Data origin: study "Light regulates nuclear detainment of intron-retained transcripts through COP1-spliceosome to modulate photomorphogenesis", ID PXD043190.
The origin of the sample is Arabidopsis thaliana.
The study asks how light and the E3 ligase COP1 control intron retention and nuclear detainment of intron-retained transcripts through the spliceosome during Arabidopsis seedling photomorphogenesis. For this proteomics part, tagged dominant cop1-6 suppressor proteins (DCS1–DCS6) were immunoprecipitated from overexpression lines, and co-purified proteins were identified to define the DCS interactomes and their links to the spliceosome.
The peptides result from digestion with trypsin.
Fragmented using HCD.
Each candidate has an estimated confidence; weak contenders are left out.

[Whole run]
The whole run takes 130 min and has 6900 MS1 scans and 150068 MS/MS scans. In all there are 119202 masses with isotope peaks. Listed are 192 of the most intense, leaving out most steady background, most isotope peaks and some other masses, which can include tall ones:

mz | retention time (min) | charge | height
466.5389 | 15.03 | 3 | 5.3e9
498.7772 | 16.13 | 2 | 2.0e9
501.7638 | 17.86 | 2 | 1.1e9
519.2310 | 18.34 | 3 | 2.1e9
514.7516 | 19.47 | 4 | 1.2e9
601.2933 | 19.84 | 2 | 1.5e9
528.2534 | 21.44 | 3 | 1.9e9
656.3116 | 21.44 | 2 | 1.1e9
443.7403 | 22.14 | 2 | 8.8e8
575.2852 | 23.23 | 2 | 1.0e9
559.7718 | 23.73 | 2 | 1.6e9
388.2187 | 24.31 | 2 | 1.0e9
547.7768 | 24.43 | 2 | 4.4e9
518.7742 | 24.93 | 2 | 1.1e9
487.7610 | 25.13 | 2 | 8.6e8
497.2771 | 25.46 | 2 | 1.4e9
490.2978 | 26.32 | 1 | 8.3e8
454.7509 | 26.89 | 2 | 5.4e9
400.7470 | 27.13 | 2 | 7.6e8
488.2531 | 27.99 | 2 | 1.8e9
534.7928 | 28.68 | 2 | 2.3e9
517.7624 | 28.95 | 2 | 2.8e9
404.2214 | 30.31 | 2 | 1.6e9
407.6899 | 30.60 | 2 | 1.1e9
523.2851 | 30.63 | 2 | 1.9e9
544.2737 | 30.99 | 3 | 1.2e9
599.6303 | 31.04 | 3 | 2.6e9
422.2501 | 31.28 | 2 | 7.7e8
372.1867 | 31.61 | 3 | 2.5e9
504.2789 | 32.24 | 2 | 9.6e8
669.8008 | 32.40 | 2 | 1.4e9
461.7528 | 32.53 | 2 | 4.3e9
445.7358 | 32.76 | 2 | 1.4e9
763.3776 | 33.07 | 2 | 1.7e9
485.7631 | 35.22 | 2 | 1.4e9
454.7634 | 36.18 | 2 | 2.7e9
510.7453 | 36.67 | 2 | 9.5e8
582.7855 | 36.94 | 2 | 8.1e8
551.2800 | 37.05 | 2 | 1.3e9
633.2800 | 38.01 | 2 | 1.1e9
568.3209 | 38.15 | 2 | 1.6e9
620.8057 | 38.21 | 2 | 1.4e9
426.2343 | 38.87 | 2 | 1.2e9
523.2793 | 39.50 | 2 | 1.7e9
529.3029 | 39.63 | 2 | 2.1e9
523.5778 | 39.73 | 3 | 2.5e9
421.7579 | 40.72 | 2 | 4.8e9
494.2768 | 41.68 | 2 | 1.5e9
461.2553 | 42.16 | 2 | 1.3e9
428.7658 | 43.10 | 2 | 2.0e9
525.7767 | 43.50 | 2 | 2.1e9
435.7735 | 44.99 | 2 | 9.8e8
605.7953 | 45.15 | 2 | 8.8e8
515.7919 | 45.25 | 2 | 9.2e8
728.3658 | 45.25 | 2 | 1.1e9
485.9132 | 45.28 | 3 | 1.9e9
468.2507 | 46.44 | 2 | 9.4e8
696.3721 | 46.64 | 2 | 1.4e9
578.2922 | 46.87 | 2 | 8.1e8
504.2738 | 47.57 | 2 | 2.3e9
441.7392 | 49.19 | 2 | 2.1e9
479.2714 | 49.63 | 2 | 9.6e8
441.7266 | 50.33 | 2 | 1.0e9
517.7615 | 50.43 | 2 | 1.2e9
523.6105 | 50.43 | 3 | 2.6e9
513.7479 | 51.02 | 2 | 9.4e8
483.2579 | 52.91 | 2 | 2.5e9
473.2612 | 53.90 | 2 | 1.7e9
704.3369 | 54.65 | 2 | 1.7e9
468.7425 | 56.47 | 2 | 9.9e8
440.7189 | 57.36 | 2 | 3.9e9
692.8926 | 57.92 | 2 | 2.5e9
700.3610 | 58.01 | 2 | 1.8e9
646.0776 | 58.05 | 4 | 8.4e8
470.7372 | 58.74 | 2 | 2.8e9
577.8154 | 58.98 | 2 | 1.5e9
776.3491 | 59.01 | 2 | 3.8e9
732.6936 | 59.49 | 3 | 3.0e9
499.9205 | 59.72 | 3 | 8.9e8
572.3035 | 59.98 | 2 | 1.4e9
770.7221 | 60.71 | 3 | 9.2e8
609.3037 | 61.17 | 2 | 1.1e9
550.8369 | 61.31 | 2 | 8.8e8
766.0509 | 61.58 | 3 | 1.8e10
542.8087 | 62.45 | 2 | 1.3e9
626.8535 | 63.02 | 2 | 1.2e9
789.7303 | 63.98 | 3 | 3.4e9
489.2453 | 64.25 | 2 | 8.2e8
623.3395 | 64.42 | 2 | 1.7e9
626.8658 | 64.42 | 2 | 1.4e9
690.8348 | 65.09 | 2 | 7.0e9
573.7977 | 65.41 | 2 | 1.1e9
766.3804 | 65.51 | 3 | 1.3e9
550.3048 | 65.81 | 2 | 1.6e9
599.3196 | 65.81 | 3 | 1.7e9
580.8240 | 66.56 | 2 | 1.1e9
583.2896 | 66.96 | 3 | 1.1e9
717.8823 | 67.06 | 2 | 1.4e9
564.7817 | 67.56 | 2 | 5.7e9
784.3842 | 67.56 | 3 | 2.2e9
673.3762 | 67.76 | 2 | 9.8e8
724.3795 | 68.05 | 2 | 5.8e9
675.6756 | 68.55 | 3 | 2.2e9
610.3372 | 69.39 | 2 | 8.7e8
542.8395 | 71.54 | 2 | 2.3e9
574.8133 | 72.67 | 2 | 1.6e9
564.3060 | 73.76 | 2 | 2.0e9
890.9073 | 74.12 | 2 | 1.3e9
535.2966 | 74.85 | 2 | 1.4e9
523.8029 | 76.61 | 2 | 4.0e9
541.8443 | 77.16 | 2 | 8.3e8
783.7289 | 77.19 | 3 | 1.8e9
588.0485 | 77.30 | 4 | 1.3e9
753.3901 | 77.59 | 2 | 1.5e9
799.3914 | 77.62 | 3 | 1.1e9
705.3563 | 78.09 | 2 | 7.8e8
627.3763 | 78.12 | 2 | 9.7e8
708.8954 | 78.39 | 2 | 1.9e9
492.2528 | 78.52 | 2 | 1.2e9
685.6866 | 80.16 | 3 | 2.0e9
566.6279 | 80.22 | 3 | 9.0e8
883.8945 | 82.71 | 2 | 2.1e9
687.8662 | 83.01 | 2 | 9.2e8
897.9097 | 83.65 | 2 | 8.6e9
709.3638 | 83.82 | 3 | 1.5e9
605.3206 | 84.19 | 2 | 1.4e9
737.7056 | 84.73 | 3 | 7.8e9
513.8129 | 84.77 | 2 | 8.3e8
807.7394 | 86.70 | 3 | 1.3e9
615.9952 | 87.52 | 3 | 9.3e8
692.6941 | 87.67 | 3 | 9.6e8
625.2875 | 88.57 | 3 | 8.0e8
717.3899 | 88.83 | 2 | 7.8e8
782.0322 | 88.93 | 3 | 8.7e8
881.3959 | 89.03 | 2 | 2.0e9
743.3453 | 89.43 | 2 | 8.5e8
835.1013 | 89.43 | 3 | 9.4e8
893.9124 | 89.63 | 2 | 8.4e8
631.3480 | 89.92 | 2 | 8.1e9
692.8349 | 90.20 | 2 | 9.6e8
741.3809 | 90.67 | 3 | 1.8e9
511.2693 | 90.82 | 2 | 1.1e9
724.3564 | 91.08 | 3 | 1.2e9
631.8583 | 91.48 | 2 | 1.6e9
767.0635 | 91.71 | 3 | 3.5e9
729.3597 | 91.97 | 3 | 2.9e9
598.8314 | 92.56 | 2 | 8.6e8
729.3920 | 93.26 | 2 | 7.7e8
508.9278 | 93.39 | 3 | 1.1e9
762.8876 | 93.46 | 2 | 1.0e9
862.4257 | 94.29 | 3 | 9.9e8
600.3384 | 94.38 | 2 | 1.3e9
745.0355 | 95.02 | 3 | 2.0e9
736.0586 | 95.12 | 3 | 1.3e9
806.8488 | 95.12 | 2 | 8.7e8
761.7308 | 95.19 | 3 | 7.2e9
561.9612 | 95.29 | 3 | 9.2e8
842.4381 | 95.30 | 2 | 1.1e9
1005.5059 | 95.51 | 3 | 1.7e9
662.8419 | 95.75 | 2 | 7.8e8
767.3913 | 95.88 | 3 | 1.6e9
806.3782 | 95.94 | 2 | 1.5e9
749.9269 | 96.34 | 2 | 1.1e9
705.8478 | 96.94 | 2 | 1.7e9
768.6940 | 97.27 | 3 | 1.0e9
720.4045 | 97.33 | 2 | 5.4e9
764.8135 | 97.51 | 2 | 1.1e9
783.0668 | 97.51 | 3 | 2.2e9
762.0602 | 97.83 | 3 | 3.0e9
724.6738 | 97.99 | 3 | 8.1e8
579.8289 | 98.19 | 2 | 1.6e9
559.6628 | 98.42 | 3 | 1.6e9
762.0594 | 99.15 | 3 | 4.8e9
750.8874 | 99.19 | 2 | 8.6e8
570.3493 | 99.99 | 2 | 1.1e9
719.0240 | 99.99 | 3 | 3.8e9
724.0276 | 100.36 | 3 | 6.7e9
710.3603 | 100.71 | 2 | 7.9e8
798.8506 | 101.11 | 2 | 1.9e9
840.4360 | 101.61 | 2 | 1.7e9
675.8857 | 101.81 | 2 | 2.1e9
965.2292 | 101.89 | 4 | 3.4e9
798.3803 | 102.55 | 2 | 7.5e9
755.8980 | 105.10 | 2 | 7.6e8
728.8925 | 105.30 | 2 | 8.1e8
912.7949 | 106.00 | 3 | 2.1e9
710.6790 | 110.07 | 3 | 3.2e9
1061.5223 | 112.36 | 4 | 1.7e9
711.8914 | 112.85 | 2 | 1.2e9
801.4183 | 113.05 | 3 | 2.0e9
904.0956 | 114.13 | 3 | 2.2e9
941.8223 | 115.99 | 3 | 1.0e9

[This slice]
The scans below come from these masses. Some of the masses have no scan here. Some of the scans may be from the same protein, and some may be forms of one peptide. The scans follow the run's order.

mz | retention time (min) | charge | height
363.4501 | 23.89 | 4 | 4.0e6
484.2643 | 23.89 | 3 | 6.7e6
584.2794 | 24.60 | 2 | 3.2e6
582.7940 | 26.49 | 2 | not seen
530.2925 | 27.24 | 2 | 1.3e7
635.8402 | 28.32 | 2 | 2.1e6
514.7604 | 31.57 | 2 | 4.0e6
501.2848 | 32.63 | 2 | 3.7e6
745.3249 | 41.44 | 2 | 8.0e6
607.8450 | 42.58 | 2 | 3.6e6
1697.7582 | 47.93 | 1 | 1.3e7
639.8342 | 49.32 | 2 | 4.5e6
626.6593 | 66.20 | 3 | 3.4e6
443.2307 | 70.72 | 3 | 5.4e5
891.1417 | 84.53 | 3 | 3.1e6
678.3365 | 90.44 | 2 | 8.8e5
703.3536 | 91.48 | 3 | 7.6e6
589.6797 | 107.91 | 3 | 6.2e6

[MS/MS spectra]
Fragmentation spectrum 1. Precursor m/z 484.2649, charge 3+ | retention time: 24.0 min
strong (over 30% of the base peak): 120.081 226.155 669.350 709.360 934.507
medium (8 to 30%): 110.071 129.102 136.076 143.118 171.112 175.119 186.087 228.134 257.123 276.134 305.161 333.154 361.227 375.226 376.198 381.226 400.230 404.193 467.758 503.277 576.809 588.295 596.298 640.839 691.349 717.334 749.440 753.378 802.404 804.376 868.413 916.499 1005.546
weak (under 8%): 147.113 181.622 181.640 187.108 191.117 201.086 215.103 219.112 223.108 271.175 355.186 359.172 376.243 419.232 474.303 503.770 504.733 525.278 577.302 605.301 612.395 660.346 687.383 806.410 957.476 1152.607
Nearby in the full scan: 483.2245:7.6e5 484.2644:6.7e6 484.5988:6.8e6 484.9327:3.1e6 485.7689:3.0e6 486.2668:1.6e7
Candidate peptides:
  LGGAFAPKPSSGPHK: 99%
Protein: Small ribosomal subunit protein eS4x (RPS4D, Q8VYK6) (or a close relative)
What each peak is:
110.071 Imm-H
120.081 Imm-F
129.102 y1-H2O
143.118 a2
147.113 y1
171.112 b2
186.087 internal-GGA
191.117 y3²⁺
219.112 internal-AF
226.155 internal-PK
228.134 b3
276.134 internal-GAF
333.154 internal-GGAF
355.186 y7²⁺
381.226 y3
419.232 y8²⁺
467.758 y9²⁺
503.277 y10²⁺
525.278 y5
576.809 y11²⁺
640.839 y13²⁺
660.346 y14-H2O²⁺
669.350 y14²⁺
691.349 y7-H2O
709.360 y7
916.499 y9-H2O
934.507 y9
1005.546 y10
1152.607 y11

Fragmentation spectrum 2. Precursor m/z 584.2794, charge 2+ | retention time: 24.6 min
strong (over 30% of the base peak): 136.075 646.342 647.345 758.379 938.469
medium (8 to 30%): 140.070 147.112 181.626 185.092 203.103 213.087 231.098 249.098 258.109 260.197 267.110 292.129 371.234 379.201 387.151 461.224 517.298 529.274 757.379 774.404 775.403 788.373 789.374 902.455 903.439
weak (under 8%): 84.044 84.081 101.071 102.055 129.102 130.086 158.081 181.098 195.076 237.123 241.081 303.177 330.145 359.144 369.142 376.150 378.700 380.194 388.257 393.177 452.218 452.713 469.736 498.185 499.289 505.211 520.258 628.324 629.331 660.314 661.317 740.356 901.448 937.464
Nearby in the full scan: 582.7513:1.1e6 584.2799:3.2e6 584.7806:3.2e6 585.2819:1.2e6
Candidate peptides:
  ETYQEEQLK: 99%
Protein: Magnesium-chelatase subunit ChlI-2, chloroplastic (CHLI2, Q5XF33)
What each peak is:
84.044 Imm-E-H2O
84.081 Imm-K-NH3
101.071 Imm-Q
102.055 a1
129.102 y1-H2O
130.086 y1-NH3
136.075 Imm-Y
147.112 y1
203.103 a2
213.087 b2-H2O
231.098 b2
260.197 y2
369.142 internal-QEE-H2O
371.234 y3-NH3
376.150 b3-H2O
378.700 y6-H2O²⁺
387.151 internal-QEE
388.257 y3
393.177 internal-TYQ
499.289 y4-H2O
517.298 y4
646.342 y5
757.379 y6-NH3
774.404 y6
937.464 y7

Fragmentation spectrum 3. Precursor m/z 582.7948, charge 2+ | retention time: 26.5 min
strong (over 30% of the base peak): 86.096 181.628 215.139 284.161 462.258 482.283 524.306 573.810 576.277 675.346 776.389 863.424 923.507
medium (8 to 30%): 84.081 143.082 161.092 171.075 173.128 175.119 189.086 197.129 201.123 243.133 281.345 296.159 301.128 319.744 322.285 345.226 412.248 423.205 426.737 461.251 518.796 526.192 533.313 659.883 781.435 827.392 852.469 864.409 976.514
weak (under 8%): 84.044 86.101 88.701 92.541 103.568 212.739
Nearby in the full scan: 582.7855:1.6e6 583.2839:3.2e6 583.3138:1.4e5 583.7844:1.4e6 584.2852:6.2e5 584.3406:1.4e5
Candidate peptides:
  TSLSTVDSQAR: 99%
Protein: Transmembrane protein (Q9FG69)
What each peak is:
84.044 Imm-Q-NH3
86.096 Imm-L/I
161.092 a2
171.075 b2-H2O
175.119 y1
189.086 b2
284.161 b3-H2O
423.205 y8-H2O²⁺
461.251 y4
576.277 y5
675.346 y6
776.389 y7
863.424 y8
976.514 y9

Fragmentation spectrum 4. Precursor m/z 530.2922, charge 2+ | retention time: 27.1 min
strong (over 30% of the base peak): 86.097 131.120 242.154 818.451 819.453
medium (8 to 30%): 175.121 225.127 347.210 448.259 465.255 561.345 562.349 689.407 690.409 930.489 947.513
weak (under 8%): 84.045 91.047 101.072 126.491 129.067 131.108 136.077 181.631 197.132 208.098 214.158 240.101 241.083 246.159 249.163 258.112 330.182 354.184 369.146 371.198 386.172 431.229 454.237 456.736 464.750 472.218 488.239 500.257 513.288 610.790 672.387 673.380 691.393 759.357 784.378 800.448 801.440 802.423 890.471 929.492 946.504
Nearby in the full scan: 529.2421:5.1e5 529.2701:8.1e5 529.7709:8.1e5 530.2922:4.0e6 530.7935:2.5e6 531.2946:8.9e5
Candidate peptides:
  LQEQITTAR: 99%
Protein: Magnesium-chelatase subunit ChlI-2, chloroplastic (CHLI2, Q5XF33)
What each peak is:
84.045 Imm-E-H2O
86.097 Imm-L/I
101.072 Imm-Q
175.121 y1
214.158 a2
225.127 b2-NH3
240.101 internal-QE-H2O
242.154 b2
246.159 y2
258.112 internal-QE
330.182 y3-NH3
347.210 y3
371.198 b3
386.172 internal-QEQ
431.229 y4-NH3
448.259 y4
464.750 y8-H2O²⁺
561.345 y5
689.407 y6
818.451 y7
929.492 y8-NH3
946.504 y8

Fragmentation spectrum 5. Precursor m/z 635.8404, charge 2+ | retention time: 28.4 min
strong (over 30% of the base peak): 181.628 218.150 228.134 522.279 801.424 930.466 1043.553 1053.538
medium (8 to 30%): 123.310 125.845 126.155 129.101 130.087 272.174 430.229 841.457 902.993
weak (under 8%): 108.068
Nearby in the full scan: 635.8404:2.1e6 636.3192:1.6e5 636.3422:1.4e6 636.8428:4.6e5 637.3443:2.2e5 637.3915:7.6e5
Candidate peptides:
  LNIENRTAPDK: 90%
Protein: ZCF37 (C24_LOCUS1020, A0A5S9TNG5)
What each peak is:
129.101 y1-H2O
130.087 y1-NH3
228.134 b2
430.229 y4
522.279 y9²⁺
801.424 y7
841.457 b7
930.466 y8
1043.553 y9

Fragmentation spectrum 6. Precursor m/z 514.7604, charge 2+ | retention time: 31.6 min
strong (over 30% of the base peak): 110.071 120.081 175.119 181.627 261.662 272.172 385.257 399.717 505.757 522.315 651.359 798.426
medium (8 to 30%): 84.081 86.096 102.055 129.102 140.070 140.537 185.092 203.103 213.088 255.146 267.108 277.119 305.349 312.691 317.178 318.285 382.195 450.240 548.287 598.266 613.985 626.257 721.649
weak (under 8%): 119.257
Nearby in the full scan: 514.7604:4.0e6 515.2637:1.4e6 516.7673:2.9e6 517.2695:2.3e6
Candidate peptides:
  ETFEHIPR: 99%
Protein: Ras-related protein RABA4b (RABA4B, Q9SMQ6)
What each peak is:
86.096 Imm-L/I
102.055 a1
110.071 Imm-H
120.081 Imm-F
175.119 y1
203.103 a2
213.088 b2-H2O
255.146 y2-NH3
261.662 y4²⁺
267.108 internal-EH
272.172 y2
277.119 internal-FE
317.178 y5-H2O²⁺
385.257 y3
399.717 y6²⁺
450.240 y7²⁺
505.757 parent-H2O²⁺
522.315 y4
626.257 b5-H2O
651.359 y5
798.426 y6

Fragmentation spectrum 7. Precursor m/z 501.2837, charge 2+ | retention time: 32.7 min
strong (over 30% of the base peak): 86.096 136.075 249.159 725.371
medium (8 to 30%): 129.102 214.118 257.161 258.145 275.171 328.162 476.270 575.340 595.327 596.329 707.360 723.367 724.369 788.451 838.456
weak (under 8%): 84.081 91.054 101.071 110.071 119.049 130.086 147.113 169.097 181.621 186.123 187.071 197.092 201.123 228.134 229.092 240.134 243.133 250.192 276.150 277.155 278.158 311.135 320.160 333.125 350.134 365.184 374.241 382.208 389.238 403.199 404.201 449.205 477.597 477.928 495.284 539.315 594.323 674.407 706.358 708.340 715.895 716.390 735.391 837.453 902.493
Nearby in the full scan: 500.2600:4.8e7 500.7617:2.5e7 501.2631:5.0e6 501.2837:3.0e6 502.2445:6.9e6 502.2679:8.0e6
Candidate peptides:
  VNNVVSIEK: 99%
Protein: Mitochondrial import receptor subunit TOM5 homolog (TOM5, Q9SD80)
What each peak is:
84.081 Imm-K-NH3
86.096 Imm-L/I
129.102 y1-H2O
130.086 y1-NH3
147.113 y1
186.123 a2
197.092 b2-NH3
214.118 b2
258.145 y2-H2O
311.135 b3-NH3
328.162 b3
389.238 y3
476.270 y4
575.340 y5
674.407 y6
788.451 y7
837.453 b8-H2O
902.493 y8

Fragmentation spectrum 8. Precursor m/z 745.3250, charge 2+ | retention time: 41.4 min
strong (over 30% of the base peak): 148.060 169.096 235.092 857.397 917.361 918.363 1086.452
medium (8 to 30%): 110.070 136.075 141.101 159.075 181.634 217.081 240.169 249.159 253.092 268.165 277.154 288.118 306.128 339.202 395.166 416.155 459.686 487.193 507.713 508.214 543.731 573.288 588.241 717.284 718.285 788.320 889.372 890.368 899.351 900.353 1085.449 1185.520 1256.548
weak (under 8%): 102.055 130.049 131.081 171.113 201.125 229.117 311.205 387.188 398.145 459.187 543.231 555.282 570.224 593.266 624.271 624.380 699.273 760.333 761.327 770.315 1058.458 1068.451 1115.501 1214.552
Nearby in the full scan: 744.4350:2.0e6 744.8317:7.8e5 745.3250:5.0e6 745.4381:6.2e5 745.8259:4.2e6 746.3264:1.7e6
Candidate peptides:
  HDYATEAEPAVASE: 99%
Protein: Mitochondrial pyruvate carrier 4 (MPC4, O49636)
What each peak is:
102.055 Imm-E
110.070 Imm-H
130.049 y1-H2O
131.081 internal-AS-CO
136.075 Imm-Y
141.101 internal-PA-CO
148.060 y1
159.075 internal-AS
169.096 internal-PA
171.113 internal-AV
217.081 y2-H2O
235.092 y2
253.092 b2
268.165 internal-PAV
288.118 y3-H2O
306.128 y3
339.202 internal-PAVA
387.188 y4-H2O
398.145 b3-H2O
416.155 b3
459.187 b8²⁺
487.193 b4
507.713 b9²⁺
543.231 b10²⁺
555.282 y6-H2O
570.224 b5-H2O
573.288 y6
588.241 b5
699.273 b6-H2O
717.284 b6
770.315 b7-H2O
788.320 b7
889.372 a8
890.368 a8+i
899.351 b8-H2O
917.361 b8
1085.449 b10

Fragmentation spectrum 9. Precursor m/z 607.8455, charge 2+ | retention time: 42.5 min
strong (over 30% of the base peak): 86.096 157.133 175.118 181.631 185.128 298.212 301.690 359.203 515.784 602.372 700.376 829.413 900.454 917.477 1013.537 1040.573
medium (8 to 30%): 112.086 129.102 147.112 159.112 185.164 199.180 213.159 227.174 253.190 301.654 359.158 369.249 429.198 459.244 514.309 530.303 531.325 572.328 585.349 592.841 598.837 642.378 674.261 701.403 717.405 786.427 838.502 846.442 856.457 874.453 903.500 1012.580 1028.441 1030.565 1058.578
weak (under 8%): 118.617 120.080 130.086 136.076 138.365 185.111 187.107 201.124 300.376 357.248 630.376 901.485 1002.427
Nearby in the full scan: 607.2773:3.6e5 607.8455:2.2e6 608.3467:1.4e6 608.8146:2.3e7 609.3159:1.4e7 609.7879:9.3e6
Candidate peptides:
  ALLAEDASLRR: 99%
Protein: Succinate dehydrogenase subunit 7A, mitochondrial (SDH7A, Q9C5E8)
What each peak is:
86.096 Imm-L/I
112.086 Imm-R-NH3
157.133 a2
175.118 y1
185.128 b2
199.180 internal-LL-CO
201.124 internal-SL
227.174 internal-LL
298.212 b3
301.690 y5²⁺
359.203 y6²⁺
369.249 b4
429.198 internal-LAED
459.244 y8²⁺
514.309 y4-NH3
515.784 y9²⁺
572.328 y10²⁺
585.349 y5-NH3
598.837 parent-H2O²⁺
602.372 y5
700.376 y6-NH3
717.405 y6
829.413 y7-NH3
846.442 y7
900.454 y8-NH3
917.477 y8
1012.580 a10
1013.537 y9-NH3
1030.565 y9
1040.573 b10

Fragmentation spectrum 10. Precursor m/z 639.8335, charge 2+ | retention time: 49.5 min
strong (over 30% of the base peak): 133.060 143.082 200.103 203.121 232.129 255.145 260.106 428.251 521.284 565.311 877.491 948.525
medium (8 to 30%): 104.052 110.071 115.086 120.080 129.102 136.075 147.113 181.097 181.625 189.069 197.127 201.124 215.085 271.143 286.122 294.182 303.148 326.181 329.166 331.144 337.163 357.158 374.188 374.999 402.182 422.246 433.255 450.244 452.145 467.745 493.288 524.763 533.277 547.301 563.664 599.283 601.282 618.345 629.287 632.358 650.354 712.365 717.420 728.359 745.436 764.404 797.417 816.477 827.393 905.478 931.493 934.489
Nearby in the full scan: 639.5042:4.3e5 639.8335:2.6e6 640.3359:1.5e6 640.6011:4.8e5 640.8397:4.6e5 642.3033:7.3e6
Candidate peptides:
  AAGMALAQHPVVN: 99%
Protein: Dihydrolipoyllysine-residue acetyltransferase component 4 of pyruvate dehydrogenase complex, chloroplastic (LTA2, Q9SQI8)
What each peak is:
104.052 Imm-M
110.071 Imm-H
115.086 a2
133.060 y1
143.082 b2
200.103 b3
232.129 y2
260.106 internal-AGM
303.148 a4
331.144 b4
337.163 internal-AQH
374.188 y7-NH3²⁺
402.182 b5
428.251 y4
433.255 internal-HPVV
450.244 internal-LAQH
565.311 y5
764.404 y7
877.491 y8
931.493 y9-NH3
948.525 y9

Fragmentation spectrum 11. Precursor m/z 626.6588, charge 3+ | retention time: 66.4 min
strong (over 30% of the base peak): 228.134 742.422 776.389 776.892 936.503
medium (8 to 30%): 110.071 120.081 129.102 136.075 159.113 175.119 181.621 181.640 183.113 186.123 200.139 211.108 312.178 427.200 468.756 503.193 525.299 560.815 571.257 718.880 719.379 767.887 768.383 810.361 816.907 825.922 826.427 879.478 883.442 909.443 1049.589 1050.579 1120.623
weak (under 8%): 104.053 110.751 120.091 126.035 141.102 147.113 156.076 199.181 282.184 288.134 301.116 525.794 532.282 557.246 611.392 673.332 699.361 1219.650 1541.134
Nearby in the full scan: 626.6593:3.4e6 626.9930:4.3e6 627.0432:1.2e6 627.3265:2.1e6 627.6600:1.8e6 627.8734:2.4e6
Candidate peptides:
  INVN(+0.98)GGAMAIGHPLGATGAR: 95%
Protein: 3-ketoacyl-CoA thiolase 2, peroxisomal (PED1, Q56WD9)
What each peak is:
104.053 Imm-M
110.071 Imm-H
175.119 y1
200.139 a2
211.108 b2-NH3
228.134 b2
301.116 internal-N(+0.98)GGA
468.756 y10²⁺
525.299 y11²⁺
532.282 y6
560.815 y12²⁺
718.880 y16²⁺
719.379 y16²⁺+i
742.422 y8
776.389 y17²⁺
776.892 y17²⁺+i
816.907 b18²⁺
825.922 y18²⁺
826.427 y18²⁺+i
879.478 y9
936.503 y10
1049.589 y11
1120.623 y12

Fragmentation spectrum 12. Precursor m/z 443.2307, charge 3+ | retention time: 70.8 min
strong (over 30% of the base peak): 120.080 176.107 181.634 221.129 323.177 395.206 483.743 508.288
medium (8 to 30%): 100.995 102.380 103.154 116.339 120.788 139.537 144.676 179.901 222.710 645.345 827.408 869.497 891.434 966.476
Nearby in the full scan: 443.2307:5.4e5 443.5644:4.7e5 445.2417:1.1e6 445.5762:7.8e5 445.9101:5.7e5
Candidate peptides:
  FTLGTYHIYGR: 90%
Protein: SIT4 phosphatase-associated family protein (At1g30470, F4I6B2)
What each peak is:
120.080 Imm-F
221.129 a2
323.177 y5²⁺
395.206 y3
483.743 y8²⁺
508.288 y4
645.345 y5
966.476 y8

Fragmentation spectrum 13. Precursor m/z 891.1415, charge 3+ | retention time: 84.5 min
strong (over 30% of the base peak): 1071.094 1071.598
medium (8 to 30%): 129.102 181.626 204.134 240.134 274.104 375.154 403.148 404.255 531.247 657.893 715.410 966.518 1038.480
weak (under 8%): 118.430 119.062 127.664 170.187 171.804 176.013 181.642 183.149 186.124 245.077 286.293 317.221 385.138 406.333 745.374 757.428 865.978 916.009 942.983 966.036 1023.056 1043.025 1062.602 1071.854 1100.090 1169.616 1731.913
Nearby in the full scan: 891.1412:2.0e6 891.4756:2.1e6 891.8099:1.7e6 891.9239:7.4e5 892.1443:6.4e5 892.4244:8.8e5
Candidate peptides:
  TGDEKPITVSVDDGIRPTTTLASLGK: 90%
Protein: 3-ketoacyl-CoA thiolase 2, peroxisomal (PED1, Q56WD9)
What each peak is:
129.102 y1-H2O
186.124 y2-H2O
204.134 y2
274.104 b3
317.221 y3
375.154 a4
385.138 b4-H2O
403.148 b4
404.255 y4
531.247 b5
657.893 y13²⁺
715.410 y14²⁺
865.978 y17²⁺
966.036 y19²⁺
1062.602 y21-NH3²⁺
1071.094 y21²⁺
1071.598 y21²⁺+i
1169.616 b23-NH3²⁺

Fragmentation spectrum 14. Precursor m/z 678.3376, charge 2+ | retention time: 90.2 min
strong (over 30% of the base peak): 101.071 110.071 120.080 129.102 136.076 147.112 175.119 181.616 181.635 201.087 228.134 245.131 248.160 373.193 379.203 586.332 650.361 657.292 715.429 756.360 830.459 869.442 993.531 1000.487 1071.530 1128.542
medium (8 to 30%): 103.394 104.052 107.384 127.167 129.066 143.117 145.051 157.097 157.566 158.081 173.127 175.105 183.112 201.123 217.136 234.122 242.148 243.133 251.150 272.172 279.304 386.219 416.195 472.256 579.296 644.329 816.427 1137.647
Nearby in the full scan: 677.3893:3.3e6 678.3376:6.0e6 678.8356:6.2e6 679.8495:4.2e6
Candidate peptides:
  GAVGAMLVYDMTK: 99%
Protein: Ras-related protein RABA4b (RABA4B, Q9SMQ6) (or a close relative)
What each peak is:
101.071 a2
104.052 Imm-M
129.066 b2
129.102 y1-H2O
136.076 Imm-Y
147.112 y1
228.134 b3
248.160 y2
373.193 internal-GAML
379.203 y3
657.292 y5
756.360 y6
869.442 y7
1000.487 y8
1071.530 y9
1128.542 y10

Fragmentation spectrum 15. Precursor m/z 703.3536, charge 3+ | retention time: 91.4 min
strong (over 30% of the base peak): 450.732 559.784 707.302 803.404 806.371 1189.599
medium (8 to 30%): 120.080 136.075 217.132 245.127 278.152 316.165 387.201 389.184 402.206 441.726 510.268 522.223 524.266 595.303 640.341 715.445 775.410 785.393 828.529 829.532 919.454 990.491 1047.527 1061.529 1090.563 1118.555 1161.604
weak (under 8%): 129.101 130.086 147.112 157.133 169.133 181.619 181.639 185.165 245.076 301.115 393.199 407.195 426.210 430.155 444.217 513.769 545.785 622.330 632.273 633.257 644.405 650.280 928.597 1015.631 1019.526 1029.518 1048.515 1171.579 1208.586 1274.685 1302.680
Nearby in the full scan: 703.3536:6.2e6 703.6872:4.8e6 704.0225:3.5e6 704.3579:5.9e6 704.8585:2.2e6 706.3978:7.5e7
Candidate peptides:
  ESARPVYPFAAIVGQDEMK: 99%
Protein: Magnesium-chelatase subunit ChlI-2, chloroplastic (CHLI2, Q5XF33)
What each peak is:
120.080 Imm-F
129.101 y1-H2O
130.086 y1-NH3
136.075 Imm-Y
147.112 y1
217.132 internal-PF-CO
245.076 internal-DE
245.127 internal-PF
278.152 y2
301.115 internal-GQD
316.165 internal-PFA
387.201 internal-PFAA
389.184 y3-H2O
393.199 b7-H2O²⁺
402.206 b7²⁺
407.195 y3
426.210 b4-H2O
430.155 internal-GQDE
441.726 b8-H2O²⁺
444.217 b4
450.732 b8²⁺
522.223 y4
524.266 b9²⁺
559.784 b10²⁺
595.303 b11²⁺
622.330 b6-H2O
632.273 y5-H2O
633.257 y5-NH3
640.341 b6
650.280 y5
707.302 y6
775.410 a7
785.393 b7-H2O
803.404 b7
806.371 y7
919.454 y8
990.491 y9
1019.526 a9
1029.518 b9-H2O
1047.527 b9
1061.529 y10
1090.563 a10
1118.555 b10
1161.604 a11
1171.579 b11-H2O
1189.599 b11
1208.586 y11
1274.685 a12
1302.680 b12

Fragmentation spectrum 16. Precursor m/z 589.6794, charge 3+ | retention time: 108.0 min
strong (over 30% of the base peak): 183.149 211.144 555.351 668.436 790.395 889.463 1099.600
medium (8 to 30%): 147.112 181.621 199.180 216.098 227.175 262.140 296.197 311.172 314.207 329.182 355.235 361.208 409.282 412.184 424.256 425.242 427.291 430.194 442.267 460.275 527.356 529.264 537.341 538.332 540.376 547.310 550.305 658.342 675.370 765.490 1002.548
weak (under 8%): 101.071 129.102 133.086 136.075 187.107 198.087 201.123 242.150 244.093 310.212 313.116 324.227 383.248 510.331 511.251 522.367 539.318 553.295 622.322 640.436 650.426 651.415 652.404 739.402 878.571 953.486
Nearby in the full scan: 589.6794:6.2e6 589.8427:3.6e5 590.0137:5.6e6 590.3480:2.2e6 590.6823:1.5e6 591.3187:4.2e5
Candidate peptides:
  LLQSLIPIVDQSVVDK: 99%
Protein: Serine/threonine-protein phosphatase 2A 65 kDa regulatory subunit A alpha isoform (PP2AA1, Q38845)
What each peak is:
101.071 Imm-Q
129.102 y1-H2O
147.112 y1
183.149 internal-IP-CO
187.107 internal-SV
198.087 internal-QS-H2O
199.180 a2
201.123 internal-SL
211.144 internal-IP
216.098 internal-QS
227.175 b2
242.150 internal-LQ
244.093 internal-DQ
262.140 y2
296.197 internal-SLI-H2O
310.212 internal-PIV
314.207 internal-SLI
324.227 internal-LIP
329.182 y6-H2O²⁺
355.235 b3
361.208 y3
424.256 b4-H2O
425.242 b4-NH3
430.194 internal-VDQS
442.267 b4
460.275 y4
527.356 a5
537.341 b5-H2O
547.310 y5
550.305 y10²⁺
553.295 internal-PIVDQ
555.351 b5
640.436 a6
650.426 b6-H2O
651.415 b6-NH3
658.342 y6-NH3
668.436 b6
675.370 y6
765.490 b7
790.395 y7
878.571 b8
889.463 y8
1002.548 y9
1099.600 y10

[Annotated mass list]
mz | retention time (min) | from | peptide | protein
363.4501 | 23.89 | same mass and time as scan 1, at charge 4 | LGGAFAPKPSSGPHK | RPS4D (or a close relative)
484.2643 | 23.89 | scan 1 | LGGAFAPKPSSGPHK | RPS4D (or a close relative)
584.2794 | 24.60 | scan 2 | ETYQEEQLK | CHLI2
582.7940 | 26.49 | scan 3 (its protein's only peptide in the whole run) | TSLSTVDSQAR | Transmembrane protein (Q9FG69) (rests on one peptide)
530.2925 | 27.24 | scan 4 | LQEQITTAR | CHLI2
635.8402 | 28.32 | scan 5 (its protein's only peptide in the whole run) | LNIENRTAPDK | ZCF37 (A0A5S9TNG5) (rests on one peptide)
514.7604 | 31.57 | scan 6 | ETFEHIPR | RABA4B
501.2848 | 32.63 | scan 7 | VNNVVSIEK | TOM5
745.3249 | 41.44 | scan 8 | HDYATEAEPAVASE | MPC4
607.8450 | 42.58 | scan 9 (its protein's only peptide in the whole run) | ALLAEDASLRR | SDH7A (rests on one peptide)
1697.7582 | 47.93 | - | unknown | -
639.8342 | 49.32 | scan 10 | AAGMALAQHPVVN | LTA2
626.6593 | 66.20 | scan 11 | INVN(+0.98)GGAMAIGHPLGATGAR | PED1
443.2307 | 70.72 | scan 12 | FTLGTYHIYGR | SIT4 phosphatase-associated family protein (F4I6B2)
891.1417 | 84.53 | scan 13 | TGDEKPITVSVDDGIRPTTTLASLGK | PED1
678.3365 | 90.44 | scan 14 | GAVGAMLVYDMTK | RABA4B (or a close relative)
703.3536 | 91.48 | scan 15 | ESARPVYPFAAIVGQDEMK | CHLI2
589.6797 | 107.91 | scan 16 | LLQSLIPIVDQSVVDK | PP2AA1

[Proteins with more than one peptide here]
- Scans 2, 4 and 15: 3 peptides of Magnesium-chelatase subunit ChlI-2, chloroplastic (CHLI2, Q5XF33). These scans cover residues 76-94 and 311-328 of its 418 residues.
- Scans 6 and 14: 2 peptides of Ras-related protein RABA4b (RABA4B, Q9SMQ6). These scans cover residues 89-101 and 103-110 of its 224 residues. 1 of the peptides could also come from a close relative.
- Scans 11 and 13: 2 peptides of 3-ketoacyl-CoA thiolase 2, peroxisomal (PED1, Q56WD9). These scans cover residues 250-275 and 382-401 of its 462 residues.